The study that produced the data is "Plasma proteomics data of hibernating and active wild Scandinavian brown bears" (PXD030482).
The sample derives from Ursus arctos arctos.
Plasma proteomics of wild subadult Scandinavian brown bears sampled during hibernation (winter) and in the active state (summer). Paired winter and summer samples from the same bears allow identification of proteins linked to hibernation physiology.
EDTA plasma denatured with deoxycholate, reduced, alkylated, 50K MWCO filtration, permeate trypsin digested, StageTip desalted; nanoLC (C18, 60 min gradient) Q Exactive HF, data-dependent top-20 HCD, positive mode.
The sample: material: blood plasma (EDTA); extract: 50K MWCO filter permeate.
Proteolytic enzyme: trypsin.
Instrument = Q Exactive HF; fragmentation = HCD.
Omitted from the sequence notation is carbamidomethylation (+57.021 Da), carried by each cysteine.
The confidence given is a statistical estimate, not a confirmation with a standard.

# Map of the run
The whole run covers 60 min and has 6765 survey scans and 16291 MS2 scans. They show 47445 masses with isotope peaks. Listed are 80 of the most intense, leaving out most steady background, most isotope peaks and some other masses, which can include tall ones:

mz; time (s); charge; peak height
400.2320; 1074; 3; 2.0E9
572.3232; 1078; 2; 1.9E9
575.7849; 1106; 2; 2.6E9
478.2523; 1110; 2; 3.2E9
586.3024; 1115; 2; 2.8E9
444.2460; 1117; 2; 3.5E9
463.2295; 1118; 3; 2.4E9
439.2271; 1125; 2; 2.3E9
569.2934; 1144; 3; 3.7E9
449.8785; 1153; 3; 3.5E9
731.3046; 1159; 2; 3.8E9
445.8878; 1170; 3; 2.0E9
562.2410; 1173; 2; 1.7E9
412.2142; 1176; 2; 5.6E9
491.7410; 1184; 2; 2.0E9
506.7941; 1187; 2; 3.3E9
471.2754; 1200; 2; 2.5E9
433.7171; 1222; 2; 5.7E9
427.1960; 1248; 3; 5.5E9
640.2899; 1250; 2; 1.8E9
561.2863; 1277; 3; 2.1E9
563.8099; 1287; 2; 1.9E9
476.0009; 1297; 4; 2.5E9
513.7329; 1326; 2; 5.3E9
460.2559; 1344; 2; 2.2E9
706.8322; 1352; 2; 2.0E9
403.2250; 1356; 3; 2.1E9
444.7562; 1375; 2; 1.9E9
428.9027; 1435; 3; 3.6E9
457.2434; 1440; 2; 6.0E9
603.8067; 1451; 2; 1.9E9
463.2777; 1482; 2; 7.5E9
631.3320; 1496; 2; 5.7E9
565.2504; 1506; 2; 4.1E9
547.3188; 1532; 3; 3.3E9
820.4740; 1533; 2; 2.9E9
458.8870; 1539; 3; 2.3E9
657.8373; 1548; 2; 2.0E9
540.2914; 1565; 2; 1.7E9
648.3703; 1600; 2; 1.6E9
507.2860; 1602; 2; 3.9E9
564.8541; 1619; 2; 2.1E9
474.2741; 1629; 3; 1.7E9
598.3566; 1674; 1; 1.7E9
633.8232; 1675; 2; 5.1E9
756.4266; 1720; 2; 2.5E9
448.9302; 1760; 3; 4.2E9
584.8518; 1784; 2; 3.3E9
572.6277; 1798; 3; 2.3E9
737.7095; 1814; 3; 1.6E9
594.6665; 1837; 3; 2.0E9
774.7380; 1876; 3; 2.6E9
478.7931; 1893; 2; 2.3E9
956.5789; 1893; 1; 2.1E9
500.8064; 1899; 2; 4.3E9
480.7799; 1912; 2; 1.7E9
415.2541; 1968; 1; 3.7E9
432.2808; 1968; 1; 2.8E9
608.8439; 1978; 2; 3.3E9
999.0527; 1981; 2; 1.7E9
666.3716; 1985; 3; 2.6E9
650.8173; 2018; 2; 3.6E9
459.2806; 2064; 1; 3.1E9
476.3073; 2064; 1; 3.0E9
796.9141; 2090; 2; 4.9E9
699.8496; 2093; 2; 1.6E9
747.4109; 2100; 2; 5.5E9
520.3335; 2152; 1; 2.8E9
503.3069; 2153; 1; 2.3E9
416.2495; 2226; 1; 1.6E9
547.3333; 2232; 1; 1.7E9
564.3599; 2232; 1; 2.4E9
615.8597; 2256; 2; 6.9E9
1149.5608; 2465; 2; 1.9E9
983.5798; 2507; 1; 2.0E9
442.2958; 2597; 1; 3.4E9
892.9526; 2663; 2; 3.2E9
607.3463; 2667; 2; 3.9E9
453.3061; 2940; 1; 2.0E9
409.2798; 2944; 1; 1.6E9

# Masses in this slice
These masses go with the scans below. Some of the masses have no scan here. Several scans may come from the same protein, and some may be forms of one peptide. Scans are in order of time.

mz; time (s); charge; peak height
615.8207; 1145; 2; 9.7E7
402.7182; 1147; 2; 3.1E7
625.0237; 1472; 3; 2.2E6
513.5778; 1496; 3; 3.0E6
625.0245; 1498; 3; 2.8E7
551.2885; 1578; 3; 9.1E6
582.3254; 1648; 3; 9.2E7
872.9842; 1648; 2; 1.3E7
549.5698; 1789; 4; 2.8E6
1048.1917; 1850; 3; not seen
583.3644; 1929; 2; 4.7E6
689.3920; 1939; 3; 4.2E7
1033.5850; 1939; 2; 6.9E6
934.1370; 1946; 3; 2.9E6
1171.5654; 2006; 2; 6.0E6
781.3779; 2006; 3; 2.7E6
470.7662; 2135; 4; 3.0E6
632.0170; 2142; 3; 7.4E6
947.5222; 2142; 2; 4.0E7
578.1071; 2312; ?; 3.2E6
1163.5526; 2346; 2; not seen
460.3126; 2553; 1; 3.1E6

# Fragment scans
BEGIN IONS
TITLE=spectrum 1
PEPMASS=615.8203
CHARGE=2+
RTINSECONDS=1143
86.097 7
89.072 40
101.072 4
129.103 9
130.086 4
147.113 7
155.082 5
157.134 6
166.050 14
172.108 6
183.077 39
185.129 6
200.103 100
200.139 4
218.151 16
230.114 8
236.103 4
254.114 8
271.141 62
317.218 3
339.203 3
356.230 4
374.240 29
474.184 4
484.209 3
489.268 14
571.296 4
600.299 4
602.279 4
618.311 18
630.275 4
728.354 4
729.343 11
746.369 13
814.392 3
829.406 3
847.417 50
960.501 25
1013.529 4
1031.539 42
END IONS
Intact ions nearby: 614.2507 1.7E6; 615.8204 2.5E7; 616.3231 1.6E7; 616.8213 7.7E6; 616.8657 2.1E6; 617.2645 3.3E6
Assigned peaks: 147.113 [y1] | 218.151 [y2] | 317.218 [y3] | 374.240 [y4] | 489.268 [y5] | 618.311 [y6] | 746.369 [y7] | 847.417 [y8] | 960.501 [y9] | 1031.539 [y10] | 200.103 [b2] | 271.141 [b3] | 129.103 [y1-H2O] | 130.086 [y1-NH3] | 200.139 [y2-H2O] | 356.230 [y4-H2O] | 600.299 [y6-H2O] | 728.354 [y7-H2O] | 729.343 [y7-NH3] | 829.406 [y8-H2O] | 1013.529 [y10-H2O] | 571.296 [y11-H2O(2+)] | 183.077 [b2-NH3] | 254.114 [b3-NH3] | 172.108 [a2] | 157.134 [internal AL-CO] | 185.129 [internal AL] | 230.114 [internal TQ] | 474.184 [internal TQED] | 86.097 [Imm-L/I] | 101.072 [Imm-Q]
Assignment: AQALTQEDGVAK
Chance of being right: 0.99
Also possible: none

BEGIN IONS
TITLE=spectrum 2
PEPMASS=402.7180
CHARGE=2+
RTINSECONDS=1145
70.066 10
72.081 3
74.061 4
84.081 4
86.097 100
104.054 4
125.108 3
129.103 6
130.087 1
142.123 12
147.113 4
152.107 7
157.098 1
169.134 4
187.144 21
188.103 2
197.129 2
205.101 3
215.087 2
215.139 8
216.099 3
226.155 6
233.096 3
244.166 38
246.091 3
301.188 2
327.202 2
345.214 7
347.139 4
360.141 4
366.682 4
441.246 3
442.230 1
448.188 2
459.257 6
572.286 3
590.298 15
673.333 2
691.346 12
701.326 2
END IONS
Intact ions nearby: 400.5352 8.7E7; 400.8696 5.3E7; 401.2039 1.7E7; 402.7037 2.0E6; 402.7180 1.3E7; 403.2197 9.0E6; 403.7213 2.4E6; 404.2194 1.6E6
Assigned peaks: 147.113 [y1] | 244.166 [y2] | 345.214 [y3] | 459.257 [y4] | 590.298 [y5] | 691.346 [y6] | 215.139 [b2] | 129.103 [y1-H2O] | 130.087 [y1-NH3] | 226.155 [y2-H2O] | 327.202 [y3-H2O] | 441.246 [y4-H2O] | 442.230 [y4-NH3] | 572.286 [y5-H2O] | 673.333 [y6-H2O] | 197.129 [b2-H2O] | 187.144 [a2] | 188.103 [internal NT-CO] | 205.101 [internal TM-CO] | 215.087 [internal TM-H2O] | 216.099 [internal NT] | 233.096 [internal TM] | 246.091 [internal MN] | 347.139 [internal TMN] | 448.188 [internal TMNT] | 70.066 [Imm-P] | 74.061 [Imm-T] | 84.081 [Imm-K-NH3] | 86.097 [Imm-L/I] | 104.054 [Imm-M]
Assignment: LTMNTPK
Chance of being right: 0.99
Also possible: none

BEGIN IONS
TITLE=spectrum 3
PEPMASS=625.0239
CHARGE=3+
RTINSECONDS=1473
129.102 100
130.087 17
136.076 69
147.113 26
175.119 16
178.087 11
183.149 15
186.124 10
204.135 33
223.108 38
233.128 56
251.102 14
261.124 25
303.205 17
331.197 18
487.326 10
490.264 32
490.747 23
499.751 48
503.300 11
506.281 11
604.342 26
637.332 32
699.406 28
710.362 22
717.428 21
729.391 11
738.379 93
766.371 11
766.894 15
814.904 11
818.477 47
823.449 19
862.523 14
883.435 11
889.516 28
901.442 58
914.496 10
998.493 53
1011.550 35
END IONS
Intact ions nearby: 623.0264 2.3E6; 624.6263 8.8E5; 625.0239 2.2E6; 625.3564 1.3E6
Assigned peaks: 147.113 [y1] | 204.135 [y2] | 303.205 [y3] | 487.326 [y5] | 699.406 [y7] | 914.496 [y9] | 1011.550 [y10] | 506.281 [y10(2+)] | 710.362 [y14(2+)] | 823.449 [y16(2+)] | 862.523 [b8] | 729.391 [b14(2+)] | 129.102 [y1-H2O] | 130.087 [y1-NH3] | 186.124 [y2-H2O]
Assignment: KVLLDGVHPSQPDALVGK
Chance of being right: 0.99
Also possible: none

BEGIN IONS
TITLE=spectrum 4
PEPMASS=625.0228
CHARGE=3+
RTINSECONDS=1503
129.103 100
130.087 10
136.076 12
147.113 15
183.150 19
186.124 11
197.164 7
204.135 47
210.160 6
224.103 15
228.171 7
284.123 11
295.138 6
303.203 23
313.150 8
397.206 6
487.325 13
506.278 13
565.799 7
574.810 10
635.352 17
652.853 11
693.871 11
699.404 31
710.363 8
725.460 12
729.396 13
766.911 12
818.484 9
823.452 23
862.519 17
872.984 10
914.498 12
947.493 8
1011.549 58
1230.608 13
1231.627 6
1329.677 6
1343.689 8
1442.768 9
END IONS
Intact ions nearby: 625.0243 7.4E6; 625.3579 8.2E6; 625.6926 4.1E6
The same precursor as scan 3. Shared peaks include that scan's y3, y5, y7, y9, y10, y10(2+), y14(2+) and y16(2+).
Assigned peaks: 147.113 [y1] | 204.135 [y2] | 303.203 [y3] | 487.325 [y5] | 699.404 [y7] | 914.498 [y9] | 1011.549 [y10] | 506.278 [y10(2+)] | 574.810 [y11(2+)] | 652.853 [y13(2+)] | 710.363 [y14(2+)] | 766.911 [y15(2+)] | 823.452 [y16(2+)] | 872.984 [y17(2+)] | 228.171 [b2] | 725.460 [b7] | 862.519 [b8] | 693.871 [b13(2+)] | 729.396 [b14(2+)] | 129.103 [y1-H2O] | 130.087 [y1-NH3] | 186.124 [y2-H2O] | 565.799 [y11-H2O(2+)] | 210.160 [b2-H2O] | 284.123 [internal PDA] | 295.138 [internal PSQ-H2O] | 313.150 [internal PSQ] | 397.206 [internal PDAL]
Assignment: KVLLDGVHPSQPDALVGK
Chance of being right: 0.99
Also possible: none

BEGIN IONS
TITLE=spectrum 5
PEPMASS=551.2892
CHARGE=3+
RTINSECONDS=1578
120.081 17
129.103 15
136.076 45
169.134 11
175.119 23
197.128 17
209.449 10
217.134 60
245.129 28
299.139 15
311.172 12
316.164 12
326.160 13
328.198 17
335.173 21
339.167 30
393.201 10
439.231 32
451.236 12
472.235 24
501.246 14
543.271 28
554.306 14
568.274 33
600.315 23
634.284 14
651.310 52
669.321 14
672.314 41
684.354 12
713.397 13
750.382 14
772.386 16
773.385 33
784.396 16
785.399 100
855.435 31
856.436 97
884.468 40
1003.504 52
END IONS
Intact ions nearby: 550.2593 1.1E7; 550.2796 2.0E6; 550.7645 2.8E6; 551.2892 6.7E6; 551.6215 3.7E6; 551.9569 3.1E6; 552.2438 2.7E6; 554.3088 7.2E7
Assigned peaks: 335.173 [y3] | 472.235 [y4] | 543.271 [y5] | 672.314 [y6] | 785.399 [y7] | 393.201 [y7(2+)] | 884.468 [y8] | 197.128 [b2] | 311.172 [b3] | 439.231 [b4] | 568.274 [b5] | 669.321 [b6] | 129.103 [y1-H2O] | 651.310 [b6-H2O] | 750.382 [b7-H2O] | 169.134 [a2]
Assignment: (+26)-LGNQETVVLEAHGMK
Chance of being right: 0.90
Also possible: none

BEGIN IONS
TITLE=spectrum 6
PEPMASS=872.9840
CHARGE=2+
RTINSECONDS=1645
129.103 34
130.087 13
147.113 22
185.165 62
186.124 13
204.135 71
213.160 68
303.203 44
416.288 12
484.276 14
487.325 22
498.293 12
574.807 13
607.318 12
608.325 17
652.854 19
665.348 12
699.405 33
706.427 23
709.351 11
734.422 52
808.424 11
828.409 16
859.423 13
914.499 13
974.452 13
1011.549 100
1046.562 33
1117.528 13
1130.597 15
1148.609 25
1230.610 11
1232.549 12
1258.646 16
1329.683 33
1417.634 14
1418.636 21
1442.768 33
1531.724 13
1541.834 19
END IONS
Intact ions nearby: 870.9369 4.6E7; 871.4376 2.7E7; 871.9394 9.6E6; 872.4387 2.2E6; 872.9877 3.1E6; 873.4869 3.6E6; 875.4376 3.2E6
Compared with scan 4, this peptide measures about 128.09 Da lighter. Shared peaks include that scan's y2, y3, y5, y7, y9, y10, y11(2+) and y13(2+). Moved by the same mass, divided by the ion's charge: that scan's b8 to 734.422 (b7 here), b14(2+) to 665.348 (b13(2+) here).
Assigned peaks: 147.113 [y1] | 204.135 [y2] | 303.203 [y3] | 416.288 [y4] | 487.325 [y5] | 699.405 [y7] | 914.499 [y9] | 1011.549 [y10] | 1148.609 [y11] | 574.807 [y11(2+)] | 652.854 [y13(2+)] | 213.160 [b2] | 498.293 [b5] | 734.422 [b7] | 1046.562 [b10] | 1258.646 [b12] | 1329.683 [b13] | 665.348 [b13(2+)] | 1442.768 [b14] | 1541.834 [b15] | 129.103 [y1-H2O] | 130.087 [y1-NH3] | 186.124 [y2-H2O] | 1130.597 [y11-H2O] | 185.165 [a2] | 706.427 [a7]
Assignment: VLLDGVHPSQPDALVGK
Chance of being right: 0.99
Also possible: none

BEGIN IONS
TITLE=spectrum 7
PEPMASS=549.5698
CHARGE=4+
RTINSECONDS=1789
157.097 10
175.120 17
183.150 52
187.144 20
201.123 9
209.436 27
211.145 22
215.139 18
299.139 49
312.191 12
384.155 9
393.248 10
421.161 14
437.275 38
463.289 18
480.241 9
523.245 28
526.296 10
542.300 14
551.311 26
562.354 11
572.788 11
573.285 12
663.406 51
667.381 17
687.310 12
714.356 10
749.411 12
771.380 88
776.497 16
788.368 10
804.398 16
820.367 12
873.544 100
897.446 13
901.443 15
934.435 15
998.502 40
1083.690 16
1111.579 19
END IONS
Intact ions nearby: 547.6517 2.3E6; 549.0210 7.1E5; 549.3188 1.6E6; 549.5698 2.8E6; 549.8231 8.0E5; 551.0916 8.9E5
Assigned peaks: 463.289 [y4] | 562.354 [y5] | 663.406 [y6] | 776.497 [y7] | 873.544 [y8] | 437.275 [y8(2+)] | 1083.690 [y10] | 215.139 [b2] | 901.443 [b8] | 998.502 [b9] | 1111.579 [b10] | 187.144 [a2] | 312.191 [internal PIT]
Assignment: LTMNTPKDPLPLPITVSTKK isolated at M+1
Chance of being right: 0.90
Also possible: none

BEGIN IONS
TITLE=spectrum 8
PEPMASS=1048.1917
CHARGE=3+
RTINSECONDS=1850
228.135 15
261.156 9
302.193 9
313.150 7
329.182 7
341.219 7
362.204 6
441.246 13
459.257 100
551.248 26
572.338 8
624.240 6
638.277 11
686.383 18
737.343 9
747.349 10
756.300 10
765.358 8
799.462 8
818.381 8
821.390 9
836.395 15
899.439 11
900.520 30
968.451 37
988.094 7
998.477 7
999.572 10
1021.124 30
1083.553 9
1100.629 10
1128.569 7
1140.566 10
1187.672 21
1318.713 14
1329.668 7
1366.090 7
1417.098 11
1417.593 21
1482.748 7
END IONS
Assigned peaks: 261.156 [y2] | 362.204 [y3] | 459.257 [y4] | 572.338 [y5] | 686.383 [y6] | 799.462 [y7] | 900.520 [y8] | 999.572 [y9] | 1100.629 [y10] | 1187.672 [y11] | 1318.713 [y12] | 228.135 [b2] | 341.219 [b3] | 1128.569 [b10] | 441.246 [y4-H2O] | 998.477 [b9-NH3] | 821.390 [b15-H2O(2+)] | 968.451 [b17-H2O(2+)] | 313.150 [internal PTN] | 329.182 [internal TIN]
Assignment: QVLSNEKTDLTSNNDYMSTVTINIPTNK isolated at M+2
Chance of being right: 0.95
Also possible: none

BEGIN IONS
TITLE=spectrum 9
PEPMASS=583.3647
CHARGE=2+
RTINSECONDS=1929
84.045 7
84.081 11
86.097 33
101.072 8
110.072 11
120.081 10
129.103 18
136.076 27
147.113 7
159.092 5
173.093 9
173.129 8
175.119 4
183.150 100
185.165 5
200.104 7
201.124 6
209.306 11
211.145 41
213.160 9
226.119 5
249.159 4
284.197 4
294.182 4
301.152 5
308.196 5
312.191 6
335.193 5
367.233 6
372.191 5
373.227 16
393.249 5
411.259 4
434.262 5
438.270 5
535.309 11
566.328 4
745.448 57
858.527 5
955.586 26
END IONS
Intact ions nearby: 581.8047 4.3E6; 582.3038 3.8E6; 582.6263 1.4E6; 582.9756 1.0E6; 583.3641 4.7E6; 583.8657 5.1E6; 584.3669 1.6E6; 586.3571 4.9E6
Assigned peaks: 147.113 [y1] | 335.193 [y3] | 434.262 [y4] | 535.309 [y5] | 745.448 [y7] | 373.227 [y7(2+)] | 858.527 [y8] | 955.586 [y9] | 211.145 [b2] | 308.196 [b3] | 129.103 [y1-H2O] | 183.150 [a2] | 173.129 [internal TV-CO] | 201.124 [internal TV] | 294.182 [internal PIT-H2O] | 312.191 [internal PIT] | 411.259 [internal PITV] | 84.081 [Imm-K-NH3] | 86.097 [Imm-L/I]
Assignment: PLPLPITVSTK
Chance of being right: 0.99
Also possible: none

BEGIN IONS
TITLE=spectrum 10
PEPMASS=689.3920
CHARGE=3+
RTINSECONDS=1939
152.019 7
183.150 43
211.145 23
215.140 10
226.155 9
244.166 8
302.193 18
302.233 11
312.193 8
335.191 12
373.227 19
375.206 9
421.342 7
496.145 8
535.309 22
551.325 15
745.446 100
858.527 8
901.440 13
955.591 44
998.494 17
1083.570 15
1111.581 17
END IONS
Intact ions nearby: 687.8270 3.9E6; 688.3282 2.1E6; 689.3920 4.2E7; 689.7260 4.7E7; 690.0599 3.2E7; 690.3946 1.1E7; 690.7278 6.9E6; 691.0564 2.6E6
Relative to scan 9, this peptide measures about 900.44 Da heavier. The peaks in common include scan 9's y3, y5, y7, y7(2+), y8 and y9. Moved by the same mass: that scan's b2 to 1111.581 (b10 here).
Assigned peaks: 335.191 [y3] | 535.309 [y5] | 745.446 [y7] | 373.227 [y7(2+)] | 858.527 [y8] | 955.591 [y9] | 215.140 [b2] | 901.440 [b8] | 998.494 [b9] | 1111.581 [b10] | 183.150 [internal PL-CO] | 211.145 [internal PL] | 226.155 [internal PK] | 312.193 [internal PIT]
Assignment: LTMNTPKDPLPLPITVSTK
Chance of being right: 0.90
Also possible: none

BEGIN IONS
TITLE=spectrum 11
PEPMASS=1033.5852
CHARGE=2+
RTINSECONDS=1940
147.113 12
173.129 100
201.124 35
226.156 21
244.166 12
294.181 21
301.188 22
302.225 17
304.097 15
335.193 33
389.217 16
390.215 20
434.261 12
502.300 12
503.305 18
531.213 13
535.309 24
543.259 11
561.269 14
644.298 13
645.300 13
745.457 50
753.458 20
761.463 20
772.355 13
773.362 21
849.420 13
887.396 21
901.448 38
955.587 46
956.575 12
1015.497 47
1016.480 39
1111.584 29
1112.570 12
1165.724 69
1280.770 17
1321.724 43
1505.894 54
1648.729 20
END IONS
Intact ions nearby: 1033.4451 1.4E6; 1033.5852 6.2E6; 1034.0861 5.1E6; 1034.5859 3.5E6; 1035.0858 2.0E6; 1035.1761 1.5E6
The same neutral mass as scan 10, at another charge and at about the same time. Shared peaks include scan 10's b8, b10, y3, y5, y7 and y9.
Assigned peaks: 147.113 [y1] | 335.193 [y3] | 434.261 [y4] | 535.309 [y5] | 745.457 [y7] | 955.587 [y9] | 1165.724 [y11] | 1505.894 [y14] | 753.458 [y14(2+)] | 561.269 [b5] | 901.448 [b8] | 1111.584 [b10] | 1321.724 [b12] | 543.259 [b5-H2O] | 173.129 [internal TV-CO] | 201.124 [internal TV] | 226.156 [internal PK]
Assignment: LTMNTPKDPLPLPITVSTK
Chance of being right: 0.99
Also possible: none

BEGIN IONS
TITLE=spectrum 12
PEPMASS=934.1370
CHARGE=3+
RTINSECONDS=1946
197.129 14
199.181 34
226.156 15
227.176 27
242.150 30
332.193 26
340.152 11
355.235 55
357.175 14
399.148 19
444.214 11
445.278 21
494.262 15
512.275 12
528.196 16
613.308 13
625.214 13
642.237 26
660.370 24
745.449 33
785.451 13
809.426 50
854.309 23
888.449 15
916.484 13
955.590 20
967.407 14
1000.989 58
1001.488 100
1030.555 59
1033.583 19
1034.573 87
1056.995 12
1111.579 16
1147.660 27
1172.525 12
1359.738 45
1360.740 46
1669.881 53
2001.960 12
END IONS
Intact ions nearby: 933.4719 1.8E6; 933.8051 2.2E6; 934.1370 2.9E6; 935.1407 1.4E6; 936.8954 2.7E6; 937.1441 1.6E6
Assigned peaks: 613.308 [y5] | 809.426 [y7] | 1034.573 [y9] | 1147.660 [y10] | 1359.738 [y12] | 1000.989 [y18(2+)] | 227.176 [b2] | 355.235 [b3] | 199.181 [a2] | 357.175 [internal QLD] | 444.214 [internal QLDS] | 528.196 [internal PEGDE] | 642.237 [internal PEGDEN] | 1001.488 [y18(2+) iso1] | 1360.740 [y12 iso1]
Assignment: LLQLDSQPEGDENPDIPKPVSFTMK isolated at M+2
Chance of being right: 0.75
Also possible: LLQLDSQPEGDEN(deam)PDIPKPVSFTMK isolated at M+1 (confidence 0.15)
The 1 Da shift has two readings: isotope or deamidation.

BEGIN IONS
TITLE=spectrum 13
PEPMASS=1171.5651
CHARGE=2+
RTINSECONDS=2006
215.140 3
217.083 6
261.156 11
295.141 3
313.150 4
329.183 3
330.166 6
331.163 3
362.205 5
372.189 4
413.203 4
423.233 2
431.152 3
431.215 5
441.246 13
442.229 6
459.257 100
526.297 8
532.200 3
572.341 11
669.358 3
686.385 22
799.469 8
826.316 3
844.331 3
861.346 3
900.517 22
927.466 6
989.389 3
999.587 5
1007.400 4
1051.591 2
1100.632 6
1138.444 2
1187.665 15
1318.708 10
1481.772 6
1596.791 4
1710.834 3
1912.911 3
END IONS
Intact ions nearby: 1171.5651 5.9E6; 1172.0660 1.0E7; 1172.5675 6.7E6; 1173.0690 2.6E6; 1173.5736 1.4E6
Assigned peaks: 261.156 [y2] | 362.205 [y3] | 459.257 [y4] | 572.341 [y5] | 686.385 [y6] | 799.469 [y7] | 900.517 [y8] | 999.587 [y9] | 1100.632 [y10] | 1187.665 [y11] | 1318.708 [y12] | 1481.772 [y13] | 1596.791 [y14] | 1710.834 [y15] | 217.083 [b2] | 330.166 [b3] | 431.215 [b4] | 441.246 [y4-H2O] | 442.229 [y4-NH3] | 669.358 [y6-NH3] | 413.203 [b4-H2O] | 844.331 [b8-NH3] | 1007.400 [b9-NH3] | 1138.444 [b10-NH3] | 215.140 [internal LT] | 295.141 [internal PTN-H2O] | 313.150 [internal PTN] | 329.183 [internal TIN] | 431.152 [internal SNND]
Assignment: TDLTSNNDYMSTVTINIPTNK
Chance of being right: 0.99
Also possible: none

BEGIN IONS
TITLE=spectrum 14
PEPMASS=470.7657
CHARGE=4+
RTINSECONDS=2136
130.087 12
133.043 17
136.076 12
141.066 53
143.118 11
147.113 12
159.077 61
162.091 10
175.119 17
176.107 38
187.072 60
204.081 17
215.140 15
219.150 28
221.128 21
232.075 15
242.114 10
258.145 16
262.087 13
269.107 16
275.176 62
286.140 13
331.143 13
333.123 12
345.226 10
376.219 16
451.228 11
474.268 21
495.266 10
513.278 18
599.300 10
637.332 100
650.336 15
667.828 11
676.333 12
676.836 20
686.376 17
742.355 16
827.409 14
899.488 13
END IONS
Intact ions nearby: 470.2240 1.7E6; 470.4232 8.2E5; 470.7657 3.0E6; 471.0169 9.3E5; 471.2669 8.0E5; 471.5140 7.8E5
Assigned peaks: 175.119 [y1] | 686.376 [y5] | 899.488 [y7] | 650.336 [y11(2+)] | 215.140 [a2]
Assignment: LELKPGETLNVNFHLR
Chance of being right: 0.90
Also possible: none

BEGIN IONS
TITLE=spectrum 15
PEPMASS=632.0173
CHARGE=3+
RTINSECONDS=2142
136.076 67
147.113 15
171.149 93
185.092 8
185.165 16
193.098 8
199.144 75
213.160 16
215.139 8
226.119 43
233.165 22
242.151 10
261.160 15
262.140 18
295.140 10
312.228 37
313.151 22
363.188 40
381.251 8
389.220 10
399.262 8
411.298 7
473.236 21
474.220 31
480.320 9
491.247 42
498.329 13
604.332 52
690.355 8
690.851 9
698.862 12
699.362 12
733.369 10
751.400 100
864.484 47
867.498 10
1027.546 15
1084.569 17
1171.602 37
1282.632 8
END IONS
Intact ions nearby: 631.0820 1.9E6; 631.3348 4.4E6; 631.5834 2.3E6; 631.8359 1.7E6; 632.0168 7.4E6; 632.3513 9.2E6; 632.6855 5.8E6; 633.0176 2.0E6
Assigned peaks: 147.113 [y1] | 262.140 [y2] | 363.188 [y3] | 491.247 [y4] | 604.332 [y5] | 751.400 [y6] | 864.484 [y7] | 1027.546 [y8] | 1084.569 [y9] | 1171.602 [y10] | 698.862 [y12(2+)] | 199.144 [b2] | 312.228 [b3] | 411.298 [b4] | 498.329 [b5] | 867.498 [b9] | 473.236 [y4-H2O] | 474.220 [y4-NH3] | 1282.632 [y11-NH3] | 733.369 [y13-H2O(2+)] | 480.320 [b5-H2O] | 171.149 [a2] | 185.092 [internal SP] | 185.165 [internal VL-CO] | 213.160 [internal VL] | 226.119 [internal PQ] | 233.165 [internal LF-CO] | 242.151 [internal IQ] | 261.160 [internal LF] | 295.140 [internal SPQ-H2O] | 313.151 [internal SPQ] | 389.220 [internal FIQ] | 399.262 [internal VLVS] | 136.076 [Imm-Y] | 699.362 [y12(2+) iso1]
Assignment: VVLVSPQSGYLFIQTDK
Chance of being right: 0.99
Also possible: none

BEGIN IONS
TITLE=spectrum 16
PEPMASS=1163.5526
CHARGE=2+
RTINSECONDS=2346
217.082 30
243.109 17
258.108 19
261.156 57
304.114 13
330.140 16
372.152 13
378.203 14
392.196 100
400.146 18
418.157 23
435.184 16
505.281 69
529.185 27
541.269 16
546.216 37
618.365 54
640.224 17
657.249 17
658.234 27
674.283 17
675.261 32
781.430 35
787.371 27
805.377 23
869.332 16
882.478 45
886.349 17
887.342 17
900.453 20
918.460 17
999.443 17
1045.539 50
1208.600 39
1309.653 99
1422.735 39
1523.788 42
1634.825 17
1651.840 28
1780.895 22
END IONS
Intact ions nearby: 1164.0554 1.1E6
Assigned peaks: 261.156 [y2] | 392.196 [y3] | 505.281 [y4] | 618.365 [y5] | 781.430 [y6] | 882.478 [y7] | 1045.539 [y8] | 1208.600 [y9] | 1309.653 [y10] | 1422.735 [y11] | 1523.788 [y12] | 1651.840 [y13] | 1780.895 [y14] | 217.082 [b2] | 304.114 [b3] | 418.157 [b4] | 546.216 [b5] | 675.261 [b6] | 1634.825 [y13-NH3] | 400.146 [b4-H2O] | 529.185 [b5-NH3] | 657.249 [b6-H2O] | 658.234 [b6-NH3] | 886.349 [b8-H2O] | 887.342 [b8-NH3] | 999.443 [b9-H2O] | 243.109 [internal NQ] | 258.108 [internal QE] | 330.140 [internal SNQ] | 372.152 [internal NQE] | 378.203 [internal ITY] | 541.269 [internal ITYY]
Assignment: TDSNQEQTITYYTYLIMNK
Chance of being right: 0.99
Also possible: none

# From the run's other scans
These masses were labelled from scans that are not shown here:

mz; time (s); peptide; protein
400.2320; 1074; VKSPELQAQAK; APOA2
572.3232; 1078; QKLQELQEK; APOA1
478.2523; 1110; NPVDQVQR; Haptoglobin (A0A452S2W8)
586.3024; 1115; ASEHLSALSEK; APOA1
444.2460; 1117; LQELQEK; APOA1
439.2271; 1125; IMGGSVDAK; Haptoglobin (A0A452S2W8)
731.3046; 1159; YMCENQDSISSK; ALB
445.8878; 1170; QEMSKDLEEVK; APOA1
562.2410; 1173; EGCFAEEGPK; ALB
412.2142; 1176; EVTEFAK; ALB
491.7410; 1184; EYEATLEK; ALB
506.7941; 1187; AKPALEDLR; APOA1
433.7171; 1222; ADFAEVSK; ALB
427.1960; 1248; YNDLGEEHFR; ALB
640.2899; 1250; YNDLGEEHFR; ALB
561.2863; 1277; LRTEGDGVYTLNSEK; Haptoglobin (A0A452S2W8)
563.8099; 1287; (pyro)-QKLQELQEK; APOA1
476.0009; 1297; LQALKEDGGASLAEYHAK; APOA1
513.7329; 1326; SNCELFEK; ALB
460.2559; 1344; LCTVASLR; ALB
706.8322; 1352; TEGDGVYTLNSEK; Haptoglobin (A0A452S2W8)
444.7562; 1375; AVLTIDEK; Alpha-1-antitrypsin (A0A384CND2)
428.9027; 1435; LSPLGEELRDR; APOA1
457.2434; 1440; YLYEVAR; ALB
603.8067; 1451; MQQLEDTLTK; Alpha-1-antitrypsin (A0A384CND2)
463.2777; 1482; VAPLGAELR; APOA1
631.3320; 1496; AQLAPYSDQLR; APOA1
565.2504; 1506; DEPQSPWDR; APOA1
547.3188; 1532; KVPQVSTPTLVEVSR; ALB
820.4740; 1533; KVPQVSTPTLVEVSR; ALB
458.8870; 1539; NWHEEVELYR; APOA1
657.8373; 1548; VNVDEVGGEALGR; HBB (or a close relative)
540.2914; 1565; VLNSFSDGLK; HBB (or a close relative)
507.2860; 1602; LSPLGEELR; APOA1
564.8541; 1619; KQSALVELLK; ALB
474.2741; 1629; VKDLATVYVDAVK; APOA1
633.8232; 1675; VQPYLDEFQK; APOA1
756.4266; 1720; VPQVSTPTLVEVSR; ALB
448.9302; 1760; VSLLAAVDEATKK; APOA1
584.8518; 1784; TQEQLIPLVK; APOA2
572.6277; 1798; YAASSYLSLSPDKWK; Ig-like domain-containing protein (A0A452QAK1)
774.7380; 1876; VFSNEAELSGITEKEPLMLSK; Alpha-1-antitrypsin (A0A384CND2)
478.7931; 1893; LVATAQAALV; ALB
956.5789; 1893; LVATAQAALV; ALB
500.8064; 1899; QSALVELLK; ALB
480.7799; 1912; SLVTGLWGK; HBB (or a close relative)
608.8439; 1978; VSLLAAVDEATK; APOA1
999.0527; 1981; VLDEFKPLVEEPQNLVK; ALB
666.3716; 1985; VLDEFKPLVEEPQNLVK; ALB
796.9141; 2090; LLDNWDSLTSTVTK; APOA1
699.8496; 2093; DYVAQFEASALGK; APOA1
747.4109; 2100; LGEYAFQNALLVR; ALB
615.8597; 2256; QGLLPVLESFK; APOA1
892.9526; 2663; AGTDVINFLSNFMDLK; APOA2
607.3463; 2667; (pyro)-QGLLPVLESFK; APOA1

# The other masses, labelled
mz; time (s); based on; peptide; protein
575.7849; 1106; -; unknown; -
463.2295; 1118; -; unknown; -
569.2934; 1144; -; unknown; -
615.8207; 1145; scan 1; AQALTQEDGVAK; Complement C3 (A0A8M1FPW0)
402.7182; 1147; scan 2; LTMNTPK; Complement C3 (A0A8M1FPW0)
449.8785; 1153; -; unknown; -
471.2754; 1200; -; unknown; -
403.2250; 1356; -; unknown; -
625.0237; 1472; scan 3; KVLLDGVHPSQPDALVGK; Complement C3 (A0A8M1FPW0)
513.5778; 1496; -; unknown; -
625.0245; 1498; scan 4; KVLLDGVHPSQPDALVGK; Complement C3 (A0A8M1FPW0)
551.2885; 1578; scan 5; (+26)-LGNQETVVLEAHGMK; Complement C3 (A0A8M1FPW0)
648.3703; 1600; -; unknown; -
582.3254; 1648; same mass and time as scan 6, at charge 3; VLLDGVHPSQPDALVGK; Complement C3 (A0A8M1FPW0)
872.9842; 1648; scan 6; VLLDGVHPSQPDALVGK; Complement C3 (A0A8M1FPW0)
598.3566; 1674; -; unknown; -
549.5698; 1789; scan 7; LTMNTPKDPLPLPITVSTKK isolated at M+1; Complement C3 (A0A8M1FPW0)
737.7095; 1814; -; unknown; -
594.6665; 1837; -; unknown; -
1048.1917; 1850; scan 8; QVLSNEKTDLTSNNDYMSTVTINIPTNK isolated at M+2; Complement C3 (A0A8M1FPW0)
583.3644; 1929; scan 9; PLPLPITVSTK; Complement C3 (A0A8M1FPW0)
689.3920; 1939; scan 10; LTMNTPKDPLPLPITVSTK; Complement C3 (A0A8M1FPW0)
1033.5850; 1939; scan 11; LTMNTPKDPLPLPITVSTK; Complement C3 (A0A8M1FPW0)
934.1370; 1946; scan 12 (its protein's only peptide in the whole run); LLQLDSQPEGDENPDIPKPVSFTMK isolated at M+2 (uncertain); Cathelicidin antimicrobial peptide (A0A452SE84) (rests on one peptide)
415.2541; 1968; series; likely a PEG-type polymer or detergent, one of a series with steps of C2H4O; -
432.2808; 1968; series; likely a PEG-type polymer or detergent, one of a series with steps of C2H4O; -
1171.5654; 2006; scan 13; TDLTSNNDYMSTVTINIPTNK; Complement C3 (A0A8M1FPW0)
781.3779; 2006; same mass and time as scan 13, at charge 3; TDLTSNNDYMSTVTINIPTNK; Complement C3 (A0A8M1FPW0)
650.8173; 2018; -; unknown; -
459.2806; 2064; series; likely a PEG-type polymer or detergent, one of a series with steps of C2H4O; -
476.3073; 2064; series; likely a PEG-type polymer or detergent, one of a series with steps of C2H4O; -
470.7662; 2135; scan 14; LELKPGETLNVNFHLR; Complement C3 (A0A8M1FPW0)
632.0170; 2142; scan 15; VVLVSPQSGYLFIQTDK; Complement C3 (A0A8M1FPW0)
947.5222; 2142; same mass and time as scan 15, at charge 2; VVLVSPQSGYLFIQTDK; Complement C3 (A0A8M1FPW0)
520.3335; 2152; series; likely a PEG-type polymer or detergent, one of a series with steps of C2H4O; -
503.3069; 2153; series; likely a PEG-type polymer or detergent, one of a series with steps of C2H4O; -
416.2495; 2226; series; likely a PEG-type polymer or detergent, one of a series with steps of C2H4O; -
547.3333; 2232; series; likely a PEG-type polymer or detergent, one of a series with steps of C2H4O; -
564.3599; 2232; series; likely a PEG-type polymer or detergent, one of a series with steps of C2H4O; -
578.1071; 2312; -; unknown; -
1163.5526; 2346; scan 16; TDSNQEQTITYYTYLIMNK; Complement C3 (A0A8M1FPW0)
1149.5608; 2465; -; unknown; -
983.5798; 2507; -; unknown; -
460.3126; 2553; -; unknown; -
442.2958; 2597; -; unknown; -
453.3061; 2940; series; likely a PEG-type polymer or detergent, one of a series with steps of C2H4O; -
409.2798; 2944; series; likely a PEG-type polymer or detergent, one of a series with steps of C2H4O; -

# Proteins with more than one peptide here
- Scans 1, 2, 3, 4, 5, 6, 7, 8, 9, 10, 11, 13, 14, 15 and 16: 13 peptides of Complement C3 (C3, A0A8M1FPW0, Ursus maritimus). These scans cover residues 37-51, 68-95, 120-136, 305-322, 396-427 and 462-496 of its 1663 residues.